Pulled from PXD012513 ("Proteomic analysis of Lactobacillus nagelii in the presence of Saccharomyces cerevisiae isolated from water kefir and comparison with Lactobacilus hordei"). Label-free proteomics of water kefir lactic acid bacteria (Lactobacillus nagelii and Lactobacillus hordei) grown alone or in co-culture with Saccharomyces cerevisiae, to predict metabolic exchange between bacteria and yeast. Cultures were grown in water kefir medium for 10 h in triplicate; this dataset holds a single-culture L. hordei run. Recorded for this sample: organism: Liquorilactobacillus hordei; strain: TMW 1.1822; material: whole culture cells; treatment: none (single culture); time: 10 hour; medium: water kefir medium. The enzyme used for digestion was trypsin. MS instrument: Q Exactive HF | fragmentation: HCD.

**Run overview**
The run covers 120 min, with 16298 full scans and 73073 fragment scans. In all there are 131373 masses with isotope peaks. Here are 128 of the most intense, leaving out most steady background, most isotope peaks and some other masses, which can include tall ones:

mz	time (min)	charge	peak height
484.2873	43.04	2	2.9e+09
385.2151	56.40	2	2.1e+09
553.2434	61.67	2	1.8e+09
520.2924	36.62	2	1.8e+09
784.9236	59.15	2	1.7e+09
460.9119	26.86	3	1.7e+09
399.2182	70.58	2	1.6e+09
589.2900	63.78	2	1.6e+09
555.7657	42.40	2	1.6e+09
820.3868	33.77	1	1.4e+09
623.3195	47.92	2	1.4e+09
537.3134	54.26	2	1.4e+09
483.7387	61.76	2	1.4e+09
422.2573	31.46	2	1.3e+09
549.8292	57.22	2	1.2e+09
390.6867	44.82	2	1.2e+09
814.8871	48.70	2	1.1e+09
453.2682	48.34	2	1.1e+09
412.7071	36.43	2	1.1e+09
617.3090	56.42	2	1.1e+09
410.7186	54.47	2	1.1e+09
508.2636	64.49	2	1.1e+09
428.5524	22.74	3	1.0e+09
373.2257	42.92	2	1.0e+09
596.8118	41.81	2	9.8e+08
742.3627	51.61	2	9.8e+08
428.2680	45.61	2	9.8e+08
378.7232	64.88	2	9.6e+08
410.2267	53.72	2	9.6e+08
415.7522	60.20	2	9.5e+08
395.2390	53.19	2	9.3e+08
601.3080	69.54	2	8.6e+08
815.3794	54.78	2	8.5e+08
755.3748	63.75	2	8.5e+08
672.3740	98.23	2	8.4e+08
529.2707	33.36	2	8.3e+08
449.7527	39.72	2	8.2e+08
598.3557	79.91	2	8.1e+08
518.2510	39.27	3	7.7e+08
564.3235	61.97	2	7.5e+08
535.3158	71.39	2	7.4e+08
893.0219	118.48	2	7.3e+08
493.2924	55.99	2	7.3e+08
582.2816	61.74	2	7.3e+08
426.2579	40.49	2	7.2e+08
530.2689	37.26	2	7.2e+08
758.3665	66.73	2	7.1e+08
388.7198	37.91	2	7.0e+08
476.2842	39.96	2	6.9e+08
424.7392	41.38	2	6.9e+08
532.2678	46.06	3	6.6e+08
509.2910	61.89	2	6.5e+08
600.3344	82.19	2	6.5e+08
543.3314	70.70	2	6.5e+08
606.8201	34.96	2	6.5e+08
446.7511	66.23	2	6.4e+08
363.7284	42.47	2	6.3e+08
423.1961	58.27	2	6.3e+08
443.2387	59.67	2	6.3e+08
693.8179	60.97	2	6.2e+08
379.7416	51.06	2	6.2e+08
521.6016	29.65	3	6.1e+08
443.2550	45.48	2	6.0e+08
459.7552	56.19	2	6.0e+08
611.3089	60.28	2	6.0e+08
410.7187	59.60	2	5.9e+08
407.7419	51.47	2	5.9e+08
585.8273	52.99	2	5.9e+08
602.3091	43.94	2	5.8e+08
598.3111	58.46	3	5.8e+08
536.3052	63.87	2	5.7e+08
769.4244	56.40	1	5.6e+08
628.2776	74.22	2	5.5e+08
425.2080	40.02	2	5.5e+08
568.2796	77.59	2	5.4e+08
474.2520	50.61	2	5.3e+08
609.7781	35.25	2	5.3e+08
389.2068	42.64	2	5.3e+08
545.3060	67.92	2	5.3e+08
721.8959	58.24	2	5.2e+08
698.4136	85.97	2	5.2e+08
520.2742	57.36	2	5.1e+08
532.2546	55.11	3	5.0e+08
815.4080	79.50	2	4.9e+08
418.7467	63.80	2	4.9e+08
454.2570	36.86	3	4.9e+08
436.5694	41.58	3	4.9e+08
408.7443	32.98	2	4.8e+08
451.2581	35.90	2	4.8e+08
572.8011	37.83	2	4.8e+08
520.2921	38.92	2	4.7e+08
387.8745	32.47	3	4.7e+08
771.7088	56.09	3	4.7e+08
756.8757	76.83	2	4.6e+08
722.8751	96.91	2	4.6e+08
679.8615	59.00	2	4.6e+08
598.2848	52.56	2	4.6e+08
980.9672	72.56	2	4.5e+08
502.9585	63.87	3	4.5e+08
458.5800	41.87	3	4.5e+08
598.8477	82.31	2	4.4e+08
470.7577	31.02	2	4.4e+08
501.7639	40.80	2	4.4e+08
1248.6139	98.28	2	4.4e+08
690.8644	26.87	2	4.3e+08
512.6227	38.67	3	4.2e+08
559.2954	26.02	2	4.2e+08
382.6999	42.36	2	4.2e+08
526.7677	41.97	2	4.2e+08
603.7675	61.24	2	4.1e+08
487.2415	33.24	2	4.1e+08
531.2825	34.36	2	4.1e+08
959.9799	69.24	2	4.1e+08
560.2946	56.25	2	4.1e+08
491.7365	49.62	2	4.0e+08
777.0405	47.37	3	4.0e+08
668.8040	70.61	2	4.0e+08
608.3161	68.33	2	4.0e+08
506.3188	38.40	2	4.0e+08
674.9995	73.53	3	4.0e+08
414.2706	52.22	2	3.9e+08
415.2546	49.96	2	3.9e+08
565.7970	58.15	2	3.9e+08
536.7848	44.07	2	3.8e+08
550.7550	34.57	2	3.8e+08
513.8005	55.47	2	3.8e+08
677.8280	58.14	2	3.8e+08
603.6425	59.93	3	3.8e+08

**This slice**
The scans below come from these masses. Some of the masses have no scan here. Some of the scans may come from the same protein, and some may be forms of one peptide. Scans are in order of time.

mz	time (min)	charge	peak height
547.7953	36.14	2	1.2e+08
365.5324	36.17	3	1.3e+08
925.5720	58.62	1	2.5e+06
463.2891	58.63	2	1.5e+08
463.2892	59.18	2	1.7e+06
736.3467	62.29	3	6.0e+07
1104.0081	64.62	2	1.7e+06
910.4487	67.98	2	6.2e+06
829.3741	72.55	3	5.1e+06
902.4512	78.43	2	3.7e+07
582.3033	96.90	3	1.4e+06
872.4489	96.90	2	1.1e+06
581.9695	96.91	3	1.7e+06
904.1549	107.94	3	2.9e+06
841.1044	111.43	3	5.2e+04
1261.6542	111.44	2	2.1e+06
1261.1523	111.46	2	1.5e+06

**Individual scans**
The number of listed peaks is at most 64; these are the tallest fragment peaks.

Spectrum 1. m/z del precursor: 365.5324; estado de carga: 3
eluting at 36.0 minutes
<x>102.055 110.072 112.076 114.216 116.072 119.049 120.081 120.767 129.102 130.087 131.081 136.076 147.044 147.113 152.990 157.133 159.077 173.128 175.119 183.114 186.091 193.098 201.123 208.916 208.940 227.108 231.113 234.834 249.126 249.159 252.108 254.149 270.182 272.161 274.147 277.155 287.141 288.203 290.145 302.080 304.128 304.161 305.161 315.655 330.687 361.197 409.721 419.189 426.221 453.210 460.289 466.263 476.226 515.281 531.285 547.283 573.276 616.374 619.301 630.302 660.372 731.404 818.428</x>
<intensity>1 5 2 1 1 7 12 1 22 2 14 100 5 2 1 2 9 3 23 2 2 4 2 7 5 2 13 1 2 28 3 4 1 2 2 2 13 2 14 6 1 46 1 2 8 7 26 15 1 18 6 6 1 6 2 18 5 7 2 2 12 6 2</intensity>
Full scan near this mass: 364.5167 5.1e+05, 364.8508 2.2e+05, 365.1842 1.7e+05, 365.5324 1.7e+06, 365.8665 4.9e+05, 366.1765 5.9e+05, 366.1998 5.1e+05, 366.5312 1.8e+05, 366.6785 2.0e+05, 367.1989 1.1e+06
ID: YISALKDER
Match confidence: very high
Protein: 6-phosphogluconate dehydrogenase, decarboxylating (BSQ49_07235, A0A3Q8CDJ1, Liquorilactobacillus hordei)
Labelled peaks: 136.076 (immonium Y) | 304.161 (y2) | 249.159 (a2) | 409.721 (y7^2) | 175.119 (y1) | 547.283 (y4) | 419.189 (y3) | 131.081 (internal SA-CO) | 660.372 (y5) | 159.077 (internal SA) | 330.687 (y5^2) | 466.263 (y8^2) | 731.404 (y6) | 254.149 (internal ISA-H2O) | 173.128 (internal IS-CO) | 818.428 (y7) | 277.155 (b2) | 183.114 (internal IS-H2O) | 272.161 (internal ISA) | 201.123 (internal IS) | 274.147 (y4^2) | 102.055 (immonium E)

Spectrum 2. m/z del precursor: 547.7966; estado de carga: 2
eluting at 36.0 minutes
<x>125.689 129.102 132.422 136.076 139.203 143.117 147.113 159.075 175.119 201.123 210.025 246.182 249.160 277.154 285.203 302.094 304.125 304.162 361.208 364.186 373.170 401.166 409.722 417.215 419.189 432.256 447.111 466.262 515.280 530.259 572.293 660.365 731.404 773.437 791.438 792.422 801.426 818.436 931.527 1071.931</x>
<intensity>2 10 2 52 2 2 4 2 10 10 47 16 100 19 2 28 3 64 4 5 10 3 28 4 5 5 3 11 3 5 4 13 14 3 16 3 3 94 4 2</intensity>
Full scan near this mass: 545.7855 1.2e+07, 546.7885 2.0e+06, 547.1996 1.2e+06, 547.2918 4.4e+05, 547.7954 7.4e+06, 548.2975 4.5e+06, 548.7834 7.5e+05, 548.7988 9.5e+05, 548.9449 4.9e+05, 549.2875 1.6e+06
The same neutral mass as scan 1, at another charge and at about the same time. The peaks in common include that scan's y1, y2, y3, y5, y6, y7, y7^2 and y8^2.
ID: YISALKDER
Match confidence: very high
Protein: 6-phosphogluconate dehydrogenase, decarboxylating (BSQ49_07235, A0A3Q8CDJ1, Liquorilactobacillus hordei)
Labelled peaks: 249.160 (a2) | 818.436 (y7) | 304.162 (y2) | 136.076 (immonium Y) | 409.722 (y7^2) | 277.154 (b2) | 791.438 (b7) | 731.404 (y6) | 660.365 (y5) | 466.262 (y8^2) | 175.119 (y1) | 201.123 (internal IS) | 373.170 (internal KDE) | 419.189 (y3) | 530.259 (y4-NH3) | 364.186 (b3) | 931.527 (y8) | 417.215 (b4-H2O) | 159.075 (internal SA)

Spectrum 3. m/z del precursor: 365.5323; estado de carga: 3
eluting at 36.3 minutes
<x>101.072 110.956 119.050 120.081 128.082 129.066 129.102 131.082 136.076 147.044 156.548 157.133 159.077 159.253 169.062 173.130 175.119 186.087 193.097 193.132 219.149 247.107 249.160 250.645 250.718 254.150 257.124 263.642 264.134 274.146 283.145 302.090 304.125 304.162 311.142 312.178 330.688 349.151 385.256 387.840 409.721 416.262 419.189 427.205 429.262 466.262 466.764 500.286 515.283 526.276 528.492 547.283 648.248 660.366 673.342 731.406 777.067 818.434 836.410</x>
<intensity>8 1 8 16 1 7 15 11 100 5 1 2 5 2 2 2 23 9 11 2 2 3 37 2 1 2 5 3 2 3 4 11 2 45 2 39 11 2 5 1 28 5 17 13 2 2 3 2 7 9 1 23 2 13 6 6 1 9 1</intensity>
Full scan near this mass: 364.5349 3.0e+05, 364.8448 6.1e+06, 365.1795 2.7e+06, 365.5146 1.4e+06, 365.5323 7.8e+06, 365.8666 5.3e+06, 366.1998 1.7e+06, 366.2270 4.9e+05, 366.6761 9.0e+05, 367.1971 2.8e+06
Same precursor as scan 1 and at about the same time. Shared peaks include scan 1's y4, y4^2, y5, y5^2, y6, y7, y7^2 and y8^2.
ID: YISALKDER
Match confidence: very high
Protein: 6-phosphogluconate dehydrogenase, decarboxylating (BSQ49_07235, A0A3Q8CDJ1, Liquorilactobacillus hordei)
Labelled peaks: 136.076 (immonium Y) | 304.162 (y2) | 249.160 (a2) | 409.721 (y7^2) | 547.283 (y4) | 175.119 (y1) | 419.189 (y3) | 660.366 (y5) | 131.082 (internal SA-CO) | 330.688 (y5^2) | 818.434 (y7) | 731.406 (y6) | 159.077 (internal SA) | 274.146 (y4^2) | 466.262 (y8^2)

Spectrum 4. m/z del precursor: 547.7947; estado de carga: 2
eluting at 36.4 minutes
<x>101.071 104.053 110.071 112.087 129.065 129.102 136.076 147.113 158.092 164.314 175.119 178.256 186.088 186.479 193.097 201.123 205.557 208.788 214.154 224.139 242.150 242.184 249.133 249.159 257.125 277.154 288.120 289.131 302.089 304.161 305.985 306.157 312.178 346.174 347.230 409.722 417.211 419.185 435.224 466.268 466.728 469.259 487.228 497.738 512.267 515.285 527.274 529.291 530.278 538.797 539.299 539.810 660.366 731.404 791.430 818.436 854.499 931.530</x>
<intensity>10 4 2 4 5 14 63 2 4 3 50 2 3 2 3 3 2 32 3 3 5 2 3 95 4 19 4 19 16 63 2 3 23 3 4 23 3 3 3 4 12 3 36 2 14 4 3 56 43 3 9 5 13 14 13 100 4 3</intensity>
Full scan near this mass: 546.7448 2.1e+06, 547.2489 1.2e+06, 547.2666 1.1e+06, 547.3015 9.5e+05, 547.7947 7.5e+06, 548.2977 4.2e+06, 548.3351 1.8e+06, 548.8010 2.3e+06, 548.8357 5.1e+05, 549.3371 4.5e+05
The same neutral mass as scan 3, at another charge and at about the same time. The peaks in common include that scan's y1, y2, y3, y5, y6, y7, y7^2 and y8^2.
ID: YISALKDER
Match confidence: very high
Protein: 6-phosphogluconate dehydrogenase, decarboxylating (BSQ49_07235, A0A3Q8CDJ1, Liquorilactobacillus hordei)
Labelled peaks: 818.436 (y7) | 249.159 (a2) | 304.161 (y2) | 136.076 (immonium Y) | 175.119 (y1) | 409.722 (y7^2) | 277.154 (b2) | 731.404 (y6) | 791.430 (b7) | 660.366 (y5) | 158.092 (y1-NH3) | 466.268 (y8^2) | 112.087 (immonium R-NH3) | 419.185 (y3) | 417.211 (b4-H2O) | 435.224 (b4) | 346.174 (b3-H2O) | 201.123 (internal IS)

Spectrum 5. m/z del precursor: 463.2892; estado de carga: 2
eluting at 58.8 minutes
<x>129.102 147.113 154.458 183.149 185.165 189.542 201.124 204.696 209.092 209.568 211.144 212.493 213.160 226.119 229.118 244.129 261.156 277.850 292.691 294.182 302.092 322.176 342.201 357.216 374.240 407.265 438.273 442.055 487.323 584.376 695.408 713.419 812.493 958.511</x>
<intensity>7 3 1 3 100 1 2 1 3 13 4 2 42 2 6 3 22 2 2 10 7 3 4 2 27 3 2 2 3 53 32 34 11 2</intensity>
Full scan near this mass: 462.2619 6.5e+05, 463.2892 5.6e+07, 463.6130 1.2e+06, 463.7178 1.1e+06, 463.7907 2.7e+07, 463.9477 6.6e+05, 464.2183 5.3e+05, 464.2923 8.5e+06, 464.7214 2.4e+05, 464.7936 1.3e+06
ID: LVEPILNK
Match confidence: very high
Protein: 6-phosphogluconate dehydrogenase, decarboxylating (BSQ49_07235, A0A3Q8CDJ1, Liquorilactobacillus hordei)
Labelled peaks: 185.165 (a2) | 584.376 (y5) | 213.160 (b2) | 713.419 (y6) | 695.408 (y6-H2O) | 374.240 (y3) | 261.156 (y2) | 812.493 (y7) | 129.102 (y1-H2O) | 229.118 (internal VE) | 211.144 (internal PI) | 342.201 (b3) | 487.323 (y4) | 147.113 (y1) | 244.129 (y2-NH3) | 183.149 (internal PI-CO) | 292.691 (y5^2) | 357.216 (y6^2) | 438.273 (internal PILN) | 201.124 (internal VE-CO)

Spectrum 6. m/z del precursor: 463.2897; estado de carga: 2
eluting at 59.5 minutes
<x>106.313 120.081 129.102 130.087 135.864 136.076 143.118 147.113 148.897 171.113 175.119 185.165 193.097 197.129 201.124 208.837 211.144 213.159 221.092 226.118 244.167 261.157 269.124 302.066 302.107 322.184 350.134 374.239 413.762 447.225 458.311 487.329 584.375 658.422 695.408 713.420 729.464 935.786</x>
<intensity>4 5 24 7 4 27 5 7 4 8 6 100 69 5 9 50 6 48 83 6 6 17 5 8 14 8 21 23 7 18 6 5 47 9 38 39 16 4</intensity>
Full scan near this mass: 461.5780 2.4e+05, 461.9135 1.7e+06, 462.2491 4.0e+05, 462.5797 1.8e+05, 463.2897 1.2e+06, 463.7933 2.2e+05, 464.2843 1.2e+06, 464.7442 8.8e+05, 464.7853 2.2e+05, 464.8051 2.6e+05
Same precursor as scan 5. The peaks in common include that scan's b2, y1, y2, y3, y4, y5 and y6.
ID: LVEPILNK
Match confidence: very high
Protein: 6-phosphogluconate dehydrogenase, decarboxylating (BSQ49_07235, A0A3Q8CDJ1, Liquorilactobacillus hordei)
Labelled peaks: 185.165 (a2) | 213.159 (b2) | 584.375 (y5) | 713.420 (y6) | 695.408 (y6-H2O) | 129.102 (y1-H2O) | 374.239 (y3) | 261.157 (y2) | 147.113 (y1) | 130.087 (y1-NH3) | 244.167 (y4^2) | 211.144 (internal PI) | 487.329 (y4)

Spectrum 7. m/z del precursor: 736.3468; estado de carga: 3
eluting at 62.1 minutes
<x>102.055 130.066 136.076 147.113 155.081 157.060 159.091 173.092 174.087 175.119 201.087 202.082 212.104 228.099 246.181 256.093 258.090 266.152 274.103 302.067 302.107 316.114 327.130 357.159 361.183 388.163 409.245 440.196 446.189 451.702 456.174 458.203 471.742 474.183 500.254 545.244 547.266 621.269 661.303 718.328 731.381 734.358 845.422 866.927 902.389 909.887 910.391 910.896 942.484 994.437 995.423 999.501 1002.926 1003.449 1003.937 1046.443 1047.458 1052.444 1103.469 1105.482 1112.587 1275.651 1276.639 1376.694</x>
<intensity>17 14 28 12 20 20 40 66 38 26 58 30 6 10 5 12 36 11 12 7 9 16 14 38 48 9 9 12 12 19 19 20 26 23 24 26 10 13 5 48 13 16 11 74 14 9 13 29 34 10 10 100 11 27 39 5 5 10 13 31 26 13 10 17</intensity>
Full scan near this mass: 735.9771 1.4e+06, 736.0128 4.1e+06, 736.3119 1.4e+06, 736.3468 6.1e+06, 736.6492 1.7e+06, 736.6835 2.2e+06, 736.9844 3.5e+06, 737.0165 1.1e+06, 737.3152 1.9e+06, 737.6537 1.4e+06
ID: AEDGTPC[Carbamidomethyl]VTYIGPNGAGHYVK selected as M+1
Match confidence: very high
Protein: 6-phosphogluconate dehydrogenase, decarboxylating (BSQ49_07235, A0A3Q8CDJ1, Liquorilactobacillus hordei)
Labelled peaks: 999.501 (y10) | 866.927 (y16^2) | 173.092 (a2) | 201.087 (b2) | 357.159 (internal PC[Carbamidomethyl]V) | 258.090 (internal PC[Carbamidomethyl]) | 942.484 (y9) | 136.076 (immonium Y) | 1112.587 (y11) | 471.742 (y9^2) | 500.254 (y10^2) | 474.183 (b5) | 458.203 (internal TPC[Carbamidomethyl]V) | 155.081 (internal GP) | 456.174 (b5-H2O) | 102.055 (immonium E) | 1376.694 (y13) | 316.114 (b3) | 734.358 (internal PC[Carbamidomethyl]VTYI) | 621.269 (internal PC[Carbamidomethyl]VTY) | 731.381 (y7) | 1275.651 (y12) | 274.103 (internal DGT) | 256.093 (internal DGT-H2O) | 446.189 (a5) | 147.113 (y1) | 845.422 (y8) | 409.245 (y3) | 212.104 (internal PN) | 246.181 (y2)

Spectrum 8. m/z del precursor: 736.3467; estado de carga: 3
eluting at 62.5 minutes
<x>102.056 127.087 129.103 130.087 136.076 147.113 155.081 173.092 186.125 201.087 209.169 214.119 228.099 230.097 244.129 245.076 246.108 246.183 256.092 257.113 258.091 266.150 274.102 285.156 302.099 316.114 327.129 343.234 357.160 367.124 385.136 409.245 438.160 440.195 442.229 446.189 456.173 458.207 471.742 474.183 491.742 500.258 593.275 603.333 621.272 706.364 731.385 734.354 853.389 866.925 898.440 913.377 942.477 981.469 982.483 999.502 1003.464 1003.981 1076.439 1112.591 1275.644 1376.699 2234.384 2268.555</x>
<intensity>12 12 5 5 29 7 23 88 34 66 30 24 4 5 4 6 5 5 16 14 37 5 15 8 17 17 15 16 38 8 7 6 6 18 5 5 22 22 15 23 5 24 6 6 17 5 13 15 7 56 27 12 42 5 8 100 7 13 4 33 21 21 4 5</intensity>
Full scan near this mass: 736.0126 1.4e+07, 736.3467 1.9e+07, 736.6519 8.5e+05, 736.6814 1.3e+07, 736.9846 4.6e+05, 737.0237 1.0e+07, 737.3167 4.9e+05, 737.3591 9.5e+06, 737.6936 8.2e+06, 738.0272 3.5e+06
ID: AEDGTPC[Carbamidomethyl]VTYIGPNGAGHYVK selected as M+1
Match confidence: very high
Protein: 6-phosphogluconate dehydrogenase, decarboxylating (BSQ49_07235, A0A3Q8CDJ1, Liquorilactobacillus hordei)
Labelled peaks: 999.502 (y10) | 173.092 (a2) | 201.087 (b2) | 866.925 (y16^2) | 942.477 (y9) | 357.160 (internal PC[Carbamidomethyl]V) | 258.091 (internal PC[Carbamidomethyl]) | 1112.591 (y11) | 136.076 (immonium Y) | 500.258 (y10^2) | 474.183 (b5) | 155.081 (internal GP) | 458.207 (internal TPC[Carbamidomethyl]V) | 456.173 (b5-H2O) | 1376.699 (y13) | 1275.644 (y12) | 316.114 (b3) | 302.099 (internal EDG) | 621.272 (internal PC[Carbamidomethyl]VTY) | 256.092 (internal DGT-H2O) | 274.102 (internal DGT) | 734.354 (internal PC[Carbamidomethyl]VTYI) | 471.742 (y9^2) | 731.385 (y7) | 913.377 (b9-H2O) | 102.056 (immonium E) | 127.087 (internal GP-CO) | 982.483 (y10-NH3) | 147.113 (y1) | 1003.464 (y19^2) | 409.245 (y3) | 603.333 (y5) | 245.076 (internal ED) | 491.742 (y10-NH3^2) | 246.183 (y2) | 130.087 (y1-NH3) | 230.097 (internal PC[Carbamidomethyl]-CO) | 129.103 (y1-H2O) | 446.189 (a5) | 1076.439 (b10-H2O)

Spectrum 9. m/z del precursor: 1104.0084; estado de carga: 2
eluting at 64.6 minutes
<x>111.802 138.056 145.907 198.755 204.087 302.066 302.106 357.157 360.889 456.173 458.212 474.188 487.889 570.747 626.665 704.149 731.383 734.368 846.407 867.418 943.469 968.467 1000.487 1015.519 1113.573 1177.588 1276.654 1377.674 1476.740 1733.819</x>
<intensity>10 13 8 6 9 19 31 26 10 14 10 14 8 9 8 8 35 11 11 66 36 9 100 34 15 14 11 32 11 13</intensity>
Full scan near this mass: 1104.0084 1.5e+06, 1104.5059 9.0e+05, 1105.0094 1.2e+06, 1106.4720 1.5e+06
ID: AEDGTPC[Carbamidomethyl]VTYIGPN[Deamidated]GAGHYVK
Match confidence: high
Protein: 6-phosphogluconate dehydrogenase, decarboxylating (BSQ49_07235, A0A3Q8CDJ1, Liquorilactobacillus hordei)
Labelled peaks: 1000.487 (y10) | 867.418 (y16^2) | 943.469 (y9) | 731.383 (y7) | 1377.674 (y13) | 357.157 (internal PC[Carbamidomethyl]V) | 1113.573 (y11) | 474.188 (b5) | 456.173 (b5-H2O) | 1733.819 (y16) | 846.407 (y8) | 1476.740 (y14) | 1276.654 (y12)

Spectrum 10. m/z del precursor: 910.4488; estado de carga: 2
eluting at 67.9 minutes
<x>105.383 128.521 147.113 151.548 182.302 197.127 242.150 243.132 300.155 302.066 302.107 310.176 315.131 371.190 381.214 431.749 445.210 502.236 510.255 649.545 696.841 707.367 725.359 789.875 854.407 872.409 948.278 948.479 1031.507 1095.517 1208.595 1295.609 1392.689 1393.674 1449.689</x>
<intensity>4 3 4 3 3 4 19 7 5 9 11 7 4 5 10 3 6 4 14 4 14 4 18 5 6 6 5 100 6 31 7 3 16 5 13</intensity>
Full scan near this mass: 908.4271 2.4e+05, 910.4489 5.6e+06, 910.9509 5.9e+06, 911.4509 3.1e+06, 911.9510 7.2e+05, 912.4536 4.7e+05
ID: GALEGPSLM[Oxidation]PGGQVEAYK
Match confidence: very high
Protein: 6-phosphogluconate dehydrogenase, decarboxylating (BSQ49_07235, A0A3Q8CDJ1, Liquorilactobacillus hordei)
Labelled peaks: 948.479 (y9) | 1095.517 (y10) | 242.150 (b3) | 725.359 (y14^2) | 1392.689 (y13) | 510.255 (y4) | 696.841 (y13^2) | 1449.689 (y14) | 381.214 (y3) | 243.132 (internal LE) | 1208.595 (y11) | 310.176 (y2) | 445.210 (internal PSLM[Oxidation]) | 854.407 (b9-H2O) | 872.409 (b9) | 1031.507 (y10-CH4SO) | 371.190 (b4) | 300.155 (internal LEG) | 789.875 (y15^2) | 147.113 (y1) | 707.367 (b8-H2O) | 1295.609 (y12)

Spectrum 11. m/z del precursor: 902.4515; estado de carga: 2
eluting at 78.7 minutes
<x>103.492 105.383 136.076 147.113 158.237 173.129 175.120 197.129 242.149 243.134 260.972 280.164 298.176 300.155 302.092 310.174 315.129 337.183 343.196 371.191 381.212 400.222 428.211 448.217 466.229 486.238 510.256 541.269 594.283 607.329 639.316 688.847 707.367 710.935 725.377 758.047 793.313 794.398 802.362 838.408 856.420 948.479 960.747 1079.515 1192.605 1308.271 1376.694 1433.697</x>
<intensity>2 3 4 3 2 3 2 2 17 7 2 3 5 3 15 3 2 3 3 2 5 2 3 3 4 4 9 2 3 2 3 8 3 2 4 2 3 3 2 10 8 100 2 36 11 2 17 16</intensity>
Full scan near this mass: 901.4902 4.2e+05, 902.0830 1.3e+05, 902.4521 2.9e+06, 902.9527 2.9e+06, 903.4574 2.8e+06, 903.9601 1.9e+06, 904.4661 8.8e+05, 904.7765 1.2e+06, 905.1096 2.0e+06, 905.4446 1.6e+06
Compared with scan 10, the neutral mass is about 15.99 Da lighter. The peaks in common include that scan's b3, b4, y1, y2, y3, y4 and y9. Shifted by that mass, divided by the ion's charge: scan 10's b9 to 856.420, y10 to 1079.515, y11 to 1192.605, y13 to 1376.694, y13^2 to 688.847.
ID: GALEGPSLMPGGQVEAYK
Match confidence: very high
Protein: 6-phosphogluconate dehydrogenase, decarboxylating (BSQ49_07235, A0A3Q8CDJ1, Liquorilactobacillus hordei)
Labelled peaks: 948.479 (y9) | 1079.515 (y10) | 242.149 (b3) | 1376.694 (y13) | 1433.697 (y14) | 1192.605 (y11) | 838.408 (y16^2) | 510.256 (y4) | 856.420 (b9) | 688.847 (y13^2) | 243.134 (internal LE) | 381.212 (y3) | 298.176 (internal PSL) | 136.076 (immonium Y) | 725.377 (b8) | 466.229 (y9-NH3^2) | 310.174 (y2) | 343.196 (a4) | 794.398 (y7) | 428.211 (b5) | 147.113 (y1) | 300.155 (internal LEG) | 707.367 (b8-H2O) | 280.164 (internal PSL-H2O) | 594.283 (b7-H2O) | 371.191 (b4)

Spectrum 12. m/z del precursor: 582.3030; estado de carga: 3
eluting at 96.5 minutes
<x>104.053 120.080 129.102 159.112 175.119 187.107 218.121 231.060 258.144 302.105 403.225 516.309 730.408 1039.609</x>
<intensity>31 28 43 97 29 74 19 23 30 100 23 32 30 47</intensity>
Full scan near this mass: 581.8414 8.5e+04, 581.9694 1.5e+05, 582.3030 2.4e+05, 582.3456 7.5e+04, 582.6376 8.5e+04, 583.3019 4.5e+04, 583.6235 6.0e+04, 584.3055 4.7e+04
ID: DDMGTGKPIVDVILDR selected as M+1
Match confidence: high
Protein: 6-phosphogluconate dehydrogenase, decarboxylating (BSQ49_07235, A0A3Q8CDJ1, Liquorilactobacillus hordei)
Labelled peaks: 1039.609 (y9) | 516.309 (y4) | 104.053 (immonium M) | 730.408 (y6) | 175.119 (y1) | 231.060 (b2) | 403.225 (y3)

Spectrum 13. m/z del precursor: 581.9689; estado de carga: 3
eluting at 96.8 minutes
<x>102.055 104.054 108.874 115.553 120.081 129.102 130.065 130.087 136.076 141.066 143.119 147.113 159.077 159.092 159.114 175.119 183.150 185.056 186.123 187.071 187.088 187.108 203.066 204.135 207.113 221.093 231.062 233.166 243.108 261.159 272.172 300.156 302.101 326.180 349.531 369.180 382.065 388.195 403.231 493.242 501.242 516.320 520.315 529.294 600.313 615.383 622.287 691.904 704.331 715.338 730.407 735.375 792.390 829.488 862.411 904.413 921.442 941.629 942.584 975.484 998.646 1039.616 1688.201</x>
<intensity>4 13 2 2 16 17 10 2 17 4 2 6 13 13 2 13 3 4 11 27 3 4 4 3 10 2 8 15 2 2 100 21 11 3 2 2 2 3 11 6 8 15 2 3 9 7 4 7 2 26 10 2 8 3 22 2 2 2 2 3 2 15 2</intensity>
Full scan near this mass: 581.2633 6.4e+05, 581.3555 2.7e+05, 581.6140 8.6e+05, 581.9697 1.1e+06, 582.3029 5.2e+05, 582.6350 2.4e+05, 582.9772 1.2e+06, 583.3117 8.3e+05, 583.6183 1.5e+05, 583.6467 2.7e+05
ID: DDMGTGKPIVDVILDR
Match confidence: very high
Protein: 6-phosphogluconate dehydrogenase, decarboxylating (BSQ49_07235, A0A3Q8CDJ1, Liquorilactobacillus hordei)
Labelled peaks: 1039.616 (y9) | 516.320 (y4) | 104.054 (immonium M) | 175.119 (y1) | 403.231 (y3) | 730.407 (y6) | 231.062 (b2) | 615.383 (y5) | 691.904 (y13^2) | 203.066 (a2) | 829.488 (y7) | 520.315 (y9^2)

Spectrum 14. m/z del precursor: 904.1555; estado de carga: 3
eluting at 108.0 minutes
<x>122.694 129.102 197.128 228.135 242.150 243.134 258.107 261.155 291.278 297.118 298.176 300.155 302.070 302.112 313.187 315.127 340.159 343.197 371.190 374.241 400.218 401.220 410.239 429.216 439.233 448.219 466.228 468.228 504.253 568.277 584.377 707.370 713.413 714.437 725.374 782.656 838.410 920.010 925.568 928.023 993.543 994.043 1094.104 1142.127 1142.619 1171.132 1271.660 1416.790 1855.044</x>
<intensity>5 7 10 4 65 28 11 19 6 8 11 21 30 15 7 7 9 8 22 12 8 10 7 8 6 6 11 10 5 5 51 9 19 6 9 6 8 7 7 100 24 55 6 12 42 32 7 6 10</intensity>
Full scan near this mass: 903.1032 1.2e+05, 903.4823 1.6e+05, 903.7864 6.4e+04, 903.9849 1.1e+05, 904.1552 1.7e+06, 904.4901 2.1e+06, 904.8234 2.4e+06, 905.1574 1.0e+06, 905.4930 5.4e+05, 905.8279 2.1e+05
Against scan 11, this peptide measures about 906.56 Da heavier. Recurring here: that scan's b3, b4 and b8. Shifted by that mass, divided by the ion's charge: that scan's y4 to 1416.790 (y12 here), y9 to 1855.044 (y17 here), y13^2 to 1142.127 (y21^2 here).
ID: GALEGPSLMPGGQVEAYKLVEPILNK
Match confidence: high
Protein: 6-phosphogluconate dehydrogenase, decarboxylating (BSQ49_07235, A0A3Q8CDJ1, Liquorilactobacillus hordei)
Labelled peaks: 928.023 (y17^2) | 242.150 (b3) | 994.043 (y18^2 13C) | 584.377 (y5) | 243.134 (internal LE) | 993.543 (y18^2) | 371.190 (b4) | 300.155 (internal LEG) | 713.413 (y6) | 261.155 (y2) | 1142.127 (y21^2) | 374.241 (y3) | 298.176 (internal PSL) | 1855.044 (y17) | 725.374 (b8) | 340.159 (internal PGGQ) | 707.370 (b8-H2O) | 429.216 (internal PSLM) | 838.410 (b9-H2O) | 343.197 (a4) | 925.568 (y8) | 129.102 (y1-H2O) | 1416.790 (y12) | 228.135 (internal QV)

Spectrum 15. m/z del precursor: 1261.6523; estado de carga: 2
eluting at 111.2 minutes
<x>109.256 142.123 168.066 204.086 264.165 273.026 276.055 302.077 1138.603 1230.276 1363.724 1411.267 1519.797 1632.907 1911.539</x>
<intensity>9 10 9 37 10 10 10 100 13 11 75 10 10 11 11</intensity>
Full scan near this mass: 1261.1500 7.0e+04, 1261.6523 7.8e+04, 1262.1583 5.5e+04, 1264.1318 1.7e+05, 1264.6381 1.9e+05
ID: WSSQSALELGVPQSLITESVYAR selected as M+1
Match confidence: low
Protein: 6-phosphogluconate dehydrogenase, decarboxylating (BSQ49_07235, A0A3Q8CDJ1, Liquorilactobacillus hordei), if the peptide is right
Labelled peaks: 1363.724 (y12) | 1138.603 (y10) | 1632.907 (y15) | 1519.797 (y14)

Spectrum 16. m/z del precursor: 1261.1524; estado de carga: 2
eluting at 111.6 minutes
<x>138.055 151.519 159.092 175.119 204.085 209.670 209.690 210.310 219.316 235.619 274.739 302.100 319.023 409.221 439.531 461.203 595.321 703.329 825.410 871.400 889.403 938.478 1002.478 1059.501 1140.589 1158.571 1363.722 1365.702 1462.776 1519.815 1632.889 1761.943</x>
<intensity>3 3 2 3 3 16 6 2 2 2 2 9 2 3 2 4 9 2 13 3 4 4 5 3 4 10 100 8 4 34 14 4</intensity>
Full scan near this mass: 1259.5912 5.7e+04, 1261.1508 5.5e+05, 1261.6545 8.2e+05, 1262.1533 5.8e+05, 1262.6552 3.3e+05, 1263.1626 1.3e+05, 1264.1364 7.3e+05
ID: WSSQSALELGVPQSLITESVYAR
Match confidence: high
Protein: 6-phosphogluconate dehydrogenase, decarboxylating (BSQ49_07235, A0A3Q8CDJ1, Liquorilactobacillus hordei)
Labelled peaks: 1363.722 (y12) | 1519.815 (y14) | 1632.889 (y15) | 825.410 (y7) | 1158.571 (b11) | 595.321 (y5) | 1365.702 (b13-H2O) | 1002.478 (b9) | 1761.943 (y16) | 1462.776 (y13) | 889.403 (b8) | 1140.589 (b11-H2O) | 938.478 (y8) | 1059.501 (b10) | 871.400 (b8-H2O) | 409.221 (y3) | 175.119 (y1) | 159.092 (immonium W)

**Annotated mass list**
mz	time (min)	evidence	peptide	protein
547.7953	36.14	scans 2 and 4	YISALKDER	6-phosphogluconate dehydrogenase, decarboxylating (A0A3Q8CDJ1)
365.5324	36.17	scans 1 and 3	YISALKDER	6-phosphogluconate dehydrogenase, decarboxylating (A0A3Q8CDJ1)
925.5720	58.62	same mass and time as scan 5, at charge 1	LVEPILNK	6-phosphogluconate dehydrogenase, decarboxylating (A0A3Q8CDJ1)
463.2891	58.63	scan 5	LVEPILNK	6-phosphogluconate dehydrogenase, decarboxylating (A0A3Q8CDJ1)
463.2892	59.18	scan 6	LVEPILNK	6-phosphogluconate dehydrogenase, decarboxylating (A0A3Q8CDJ1)
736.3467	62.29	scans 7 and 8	AEDGTPC[Carbamidomethyl]VTYIGPNGAGHYVK selected as M+1	6-phosphogluconate dehydrogenase, decarboxylating (A0A3Q8CDJ1)
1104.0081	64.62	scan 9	AEDGTPC[Carbamidomethyl]VTYIGPN[Deamidated]GAGHYVK	6-phosphogluconate dehydrogenase, decarboxylating (A0A3Q8CDJ1)
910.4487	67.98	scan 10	GALEGPSLM[Oxidation]PGGQVEAYK	6-phosphogluconate dehydrogenase, decarboxylating (A0A3Q8CDJ1)
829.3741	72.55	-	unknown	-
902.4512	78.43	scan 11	GALEGPSLMPGGQVEAYK	6-phosphogluconate dehydrogenase, decarboxylating (A0A3Q8CDJ1)
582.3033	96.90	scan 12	DDMGTGKPIVDVILDR selected as M+1	6-phosphogluconate dehydrogenase, decarboxylating (A0A3Q8CDJ1)
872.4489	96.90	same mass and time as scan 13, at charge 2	DDMGTGKPIVDVILDR	6-phosphogluconate dehydrogenase, decarboxylating (A0A3Q8CDJ1)
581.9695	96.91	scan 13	DDMGTGKPIVDVILDR	6-phosphogluconate dehydrogenase, decarboxylating (A0A3Q8CDJ1)
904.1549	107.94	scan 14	GALEGPSLMPGGQVEAYKLVEPILNK	6-phosphogluconate dehydrogenase, decarboxylating (A0A3Q8CDJ1)
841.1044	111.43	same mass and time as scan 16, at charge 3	WSSQSALELGVPQSLITESVYAR	6-phosphogluconate dehydrogenase, decarboxylating (A0A3Q8CDJ1)
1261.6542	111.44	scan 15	WSSQSALELGVPQSLITESVYAR selected as M+1 (uncertain)	6-phosphogluconate dehydrogenase, decarboxylating (A0A3Q8CDJ1), if the peptide is right
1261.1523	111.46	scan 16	WSSQSALELGVPQSLITESVYAR	6-phosphogluconate dehydrogenase, decarboxylating (A0A3Q8CDJ1)

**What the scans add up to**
- Scans 1, 2, 3, 4, 5, 6, 7, 8, 9, 10, 11, 12, 13, 14 and 16: 7 peptides of 6-phosphogluconate dehydrogenase, decarboxylating (BSQ49_07235, A0A3Q8CDJ1, Liquorilactobacillus hordei). These scans cover residues 133-158, 163-183, 243-258 and 267-298 of its 473 residues. Scan 15 may belong here too.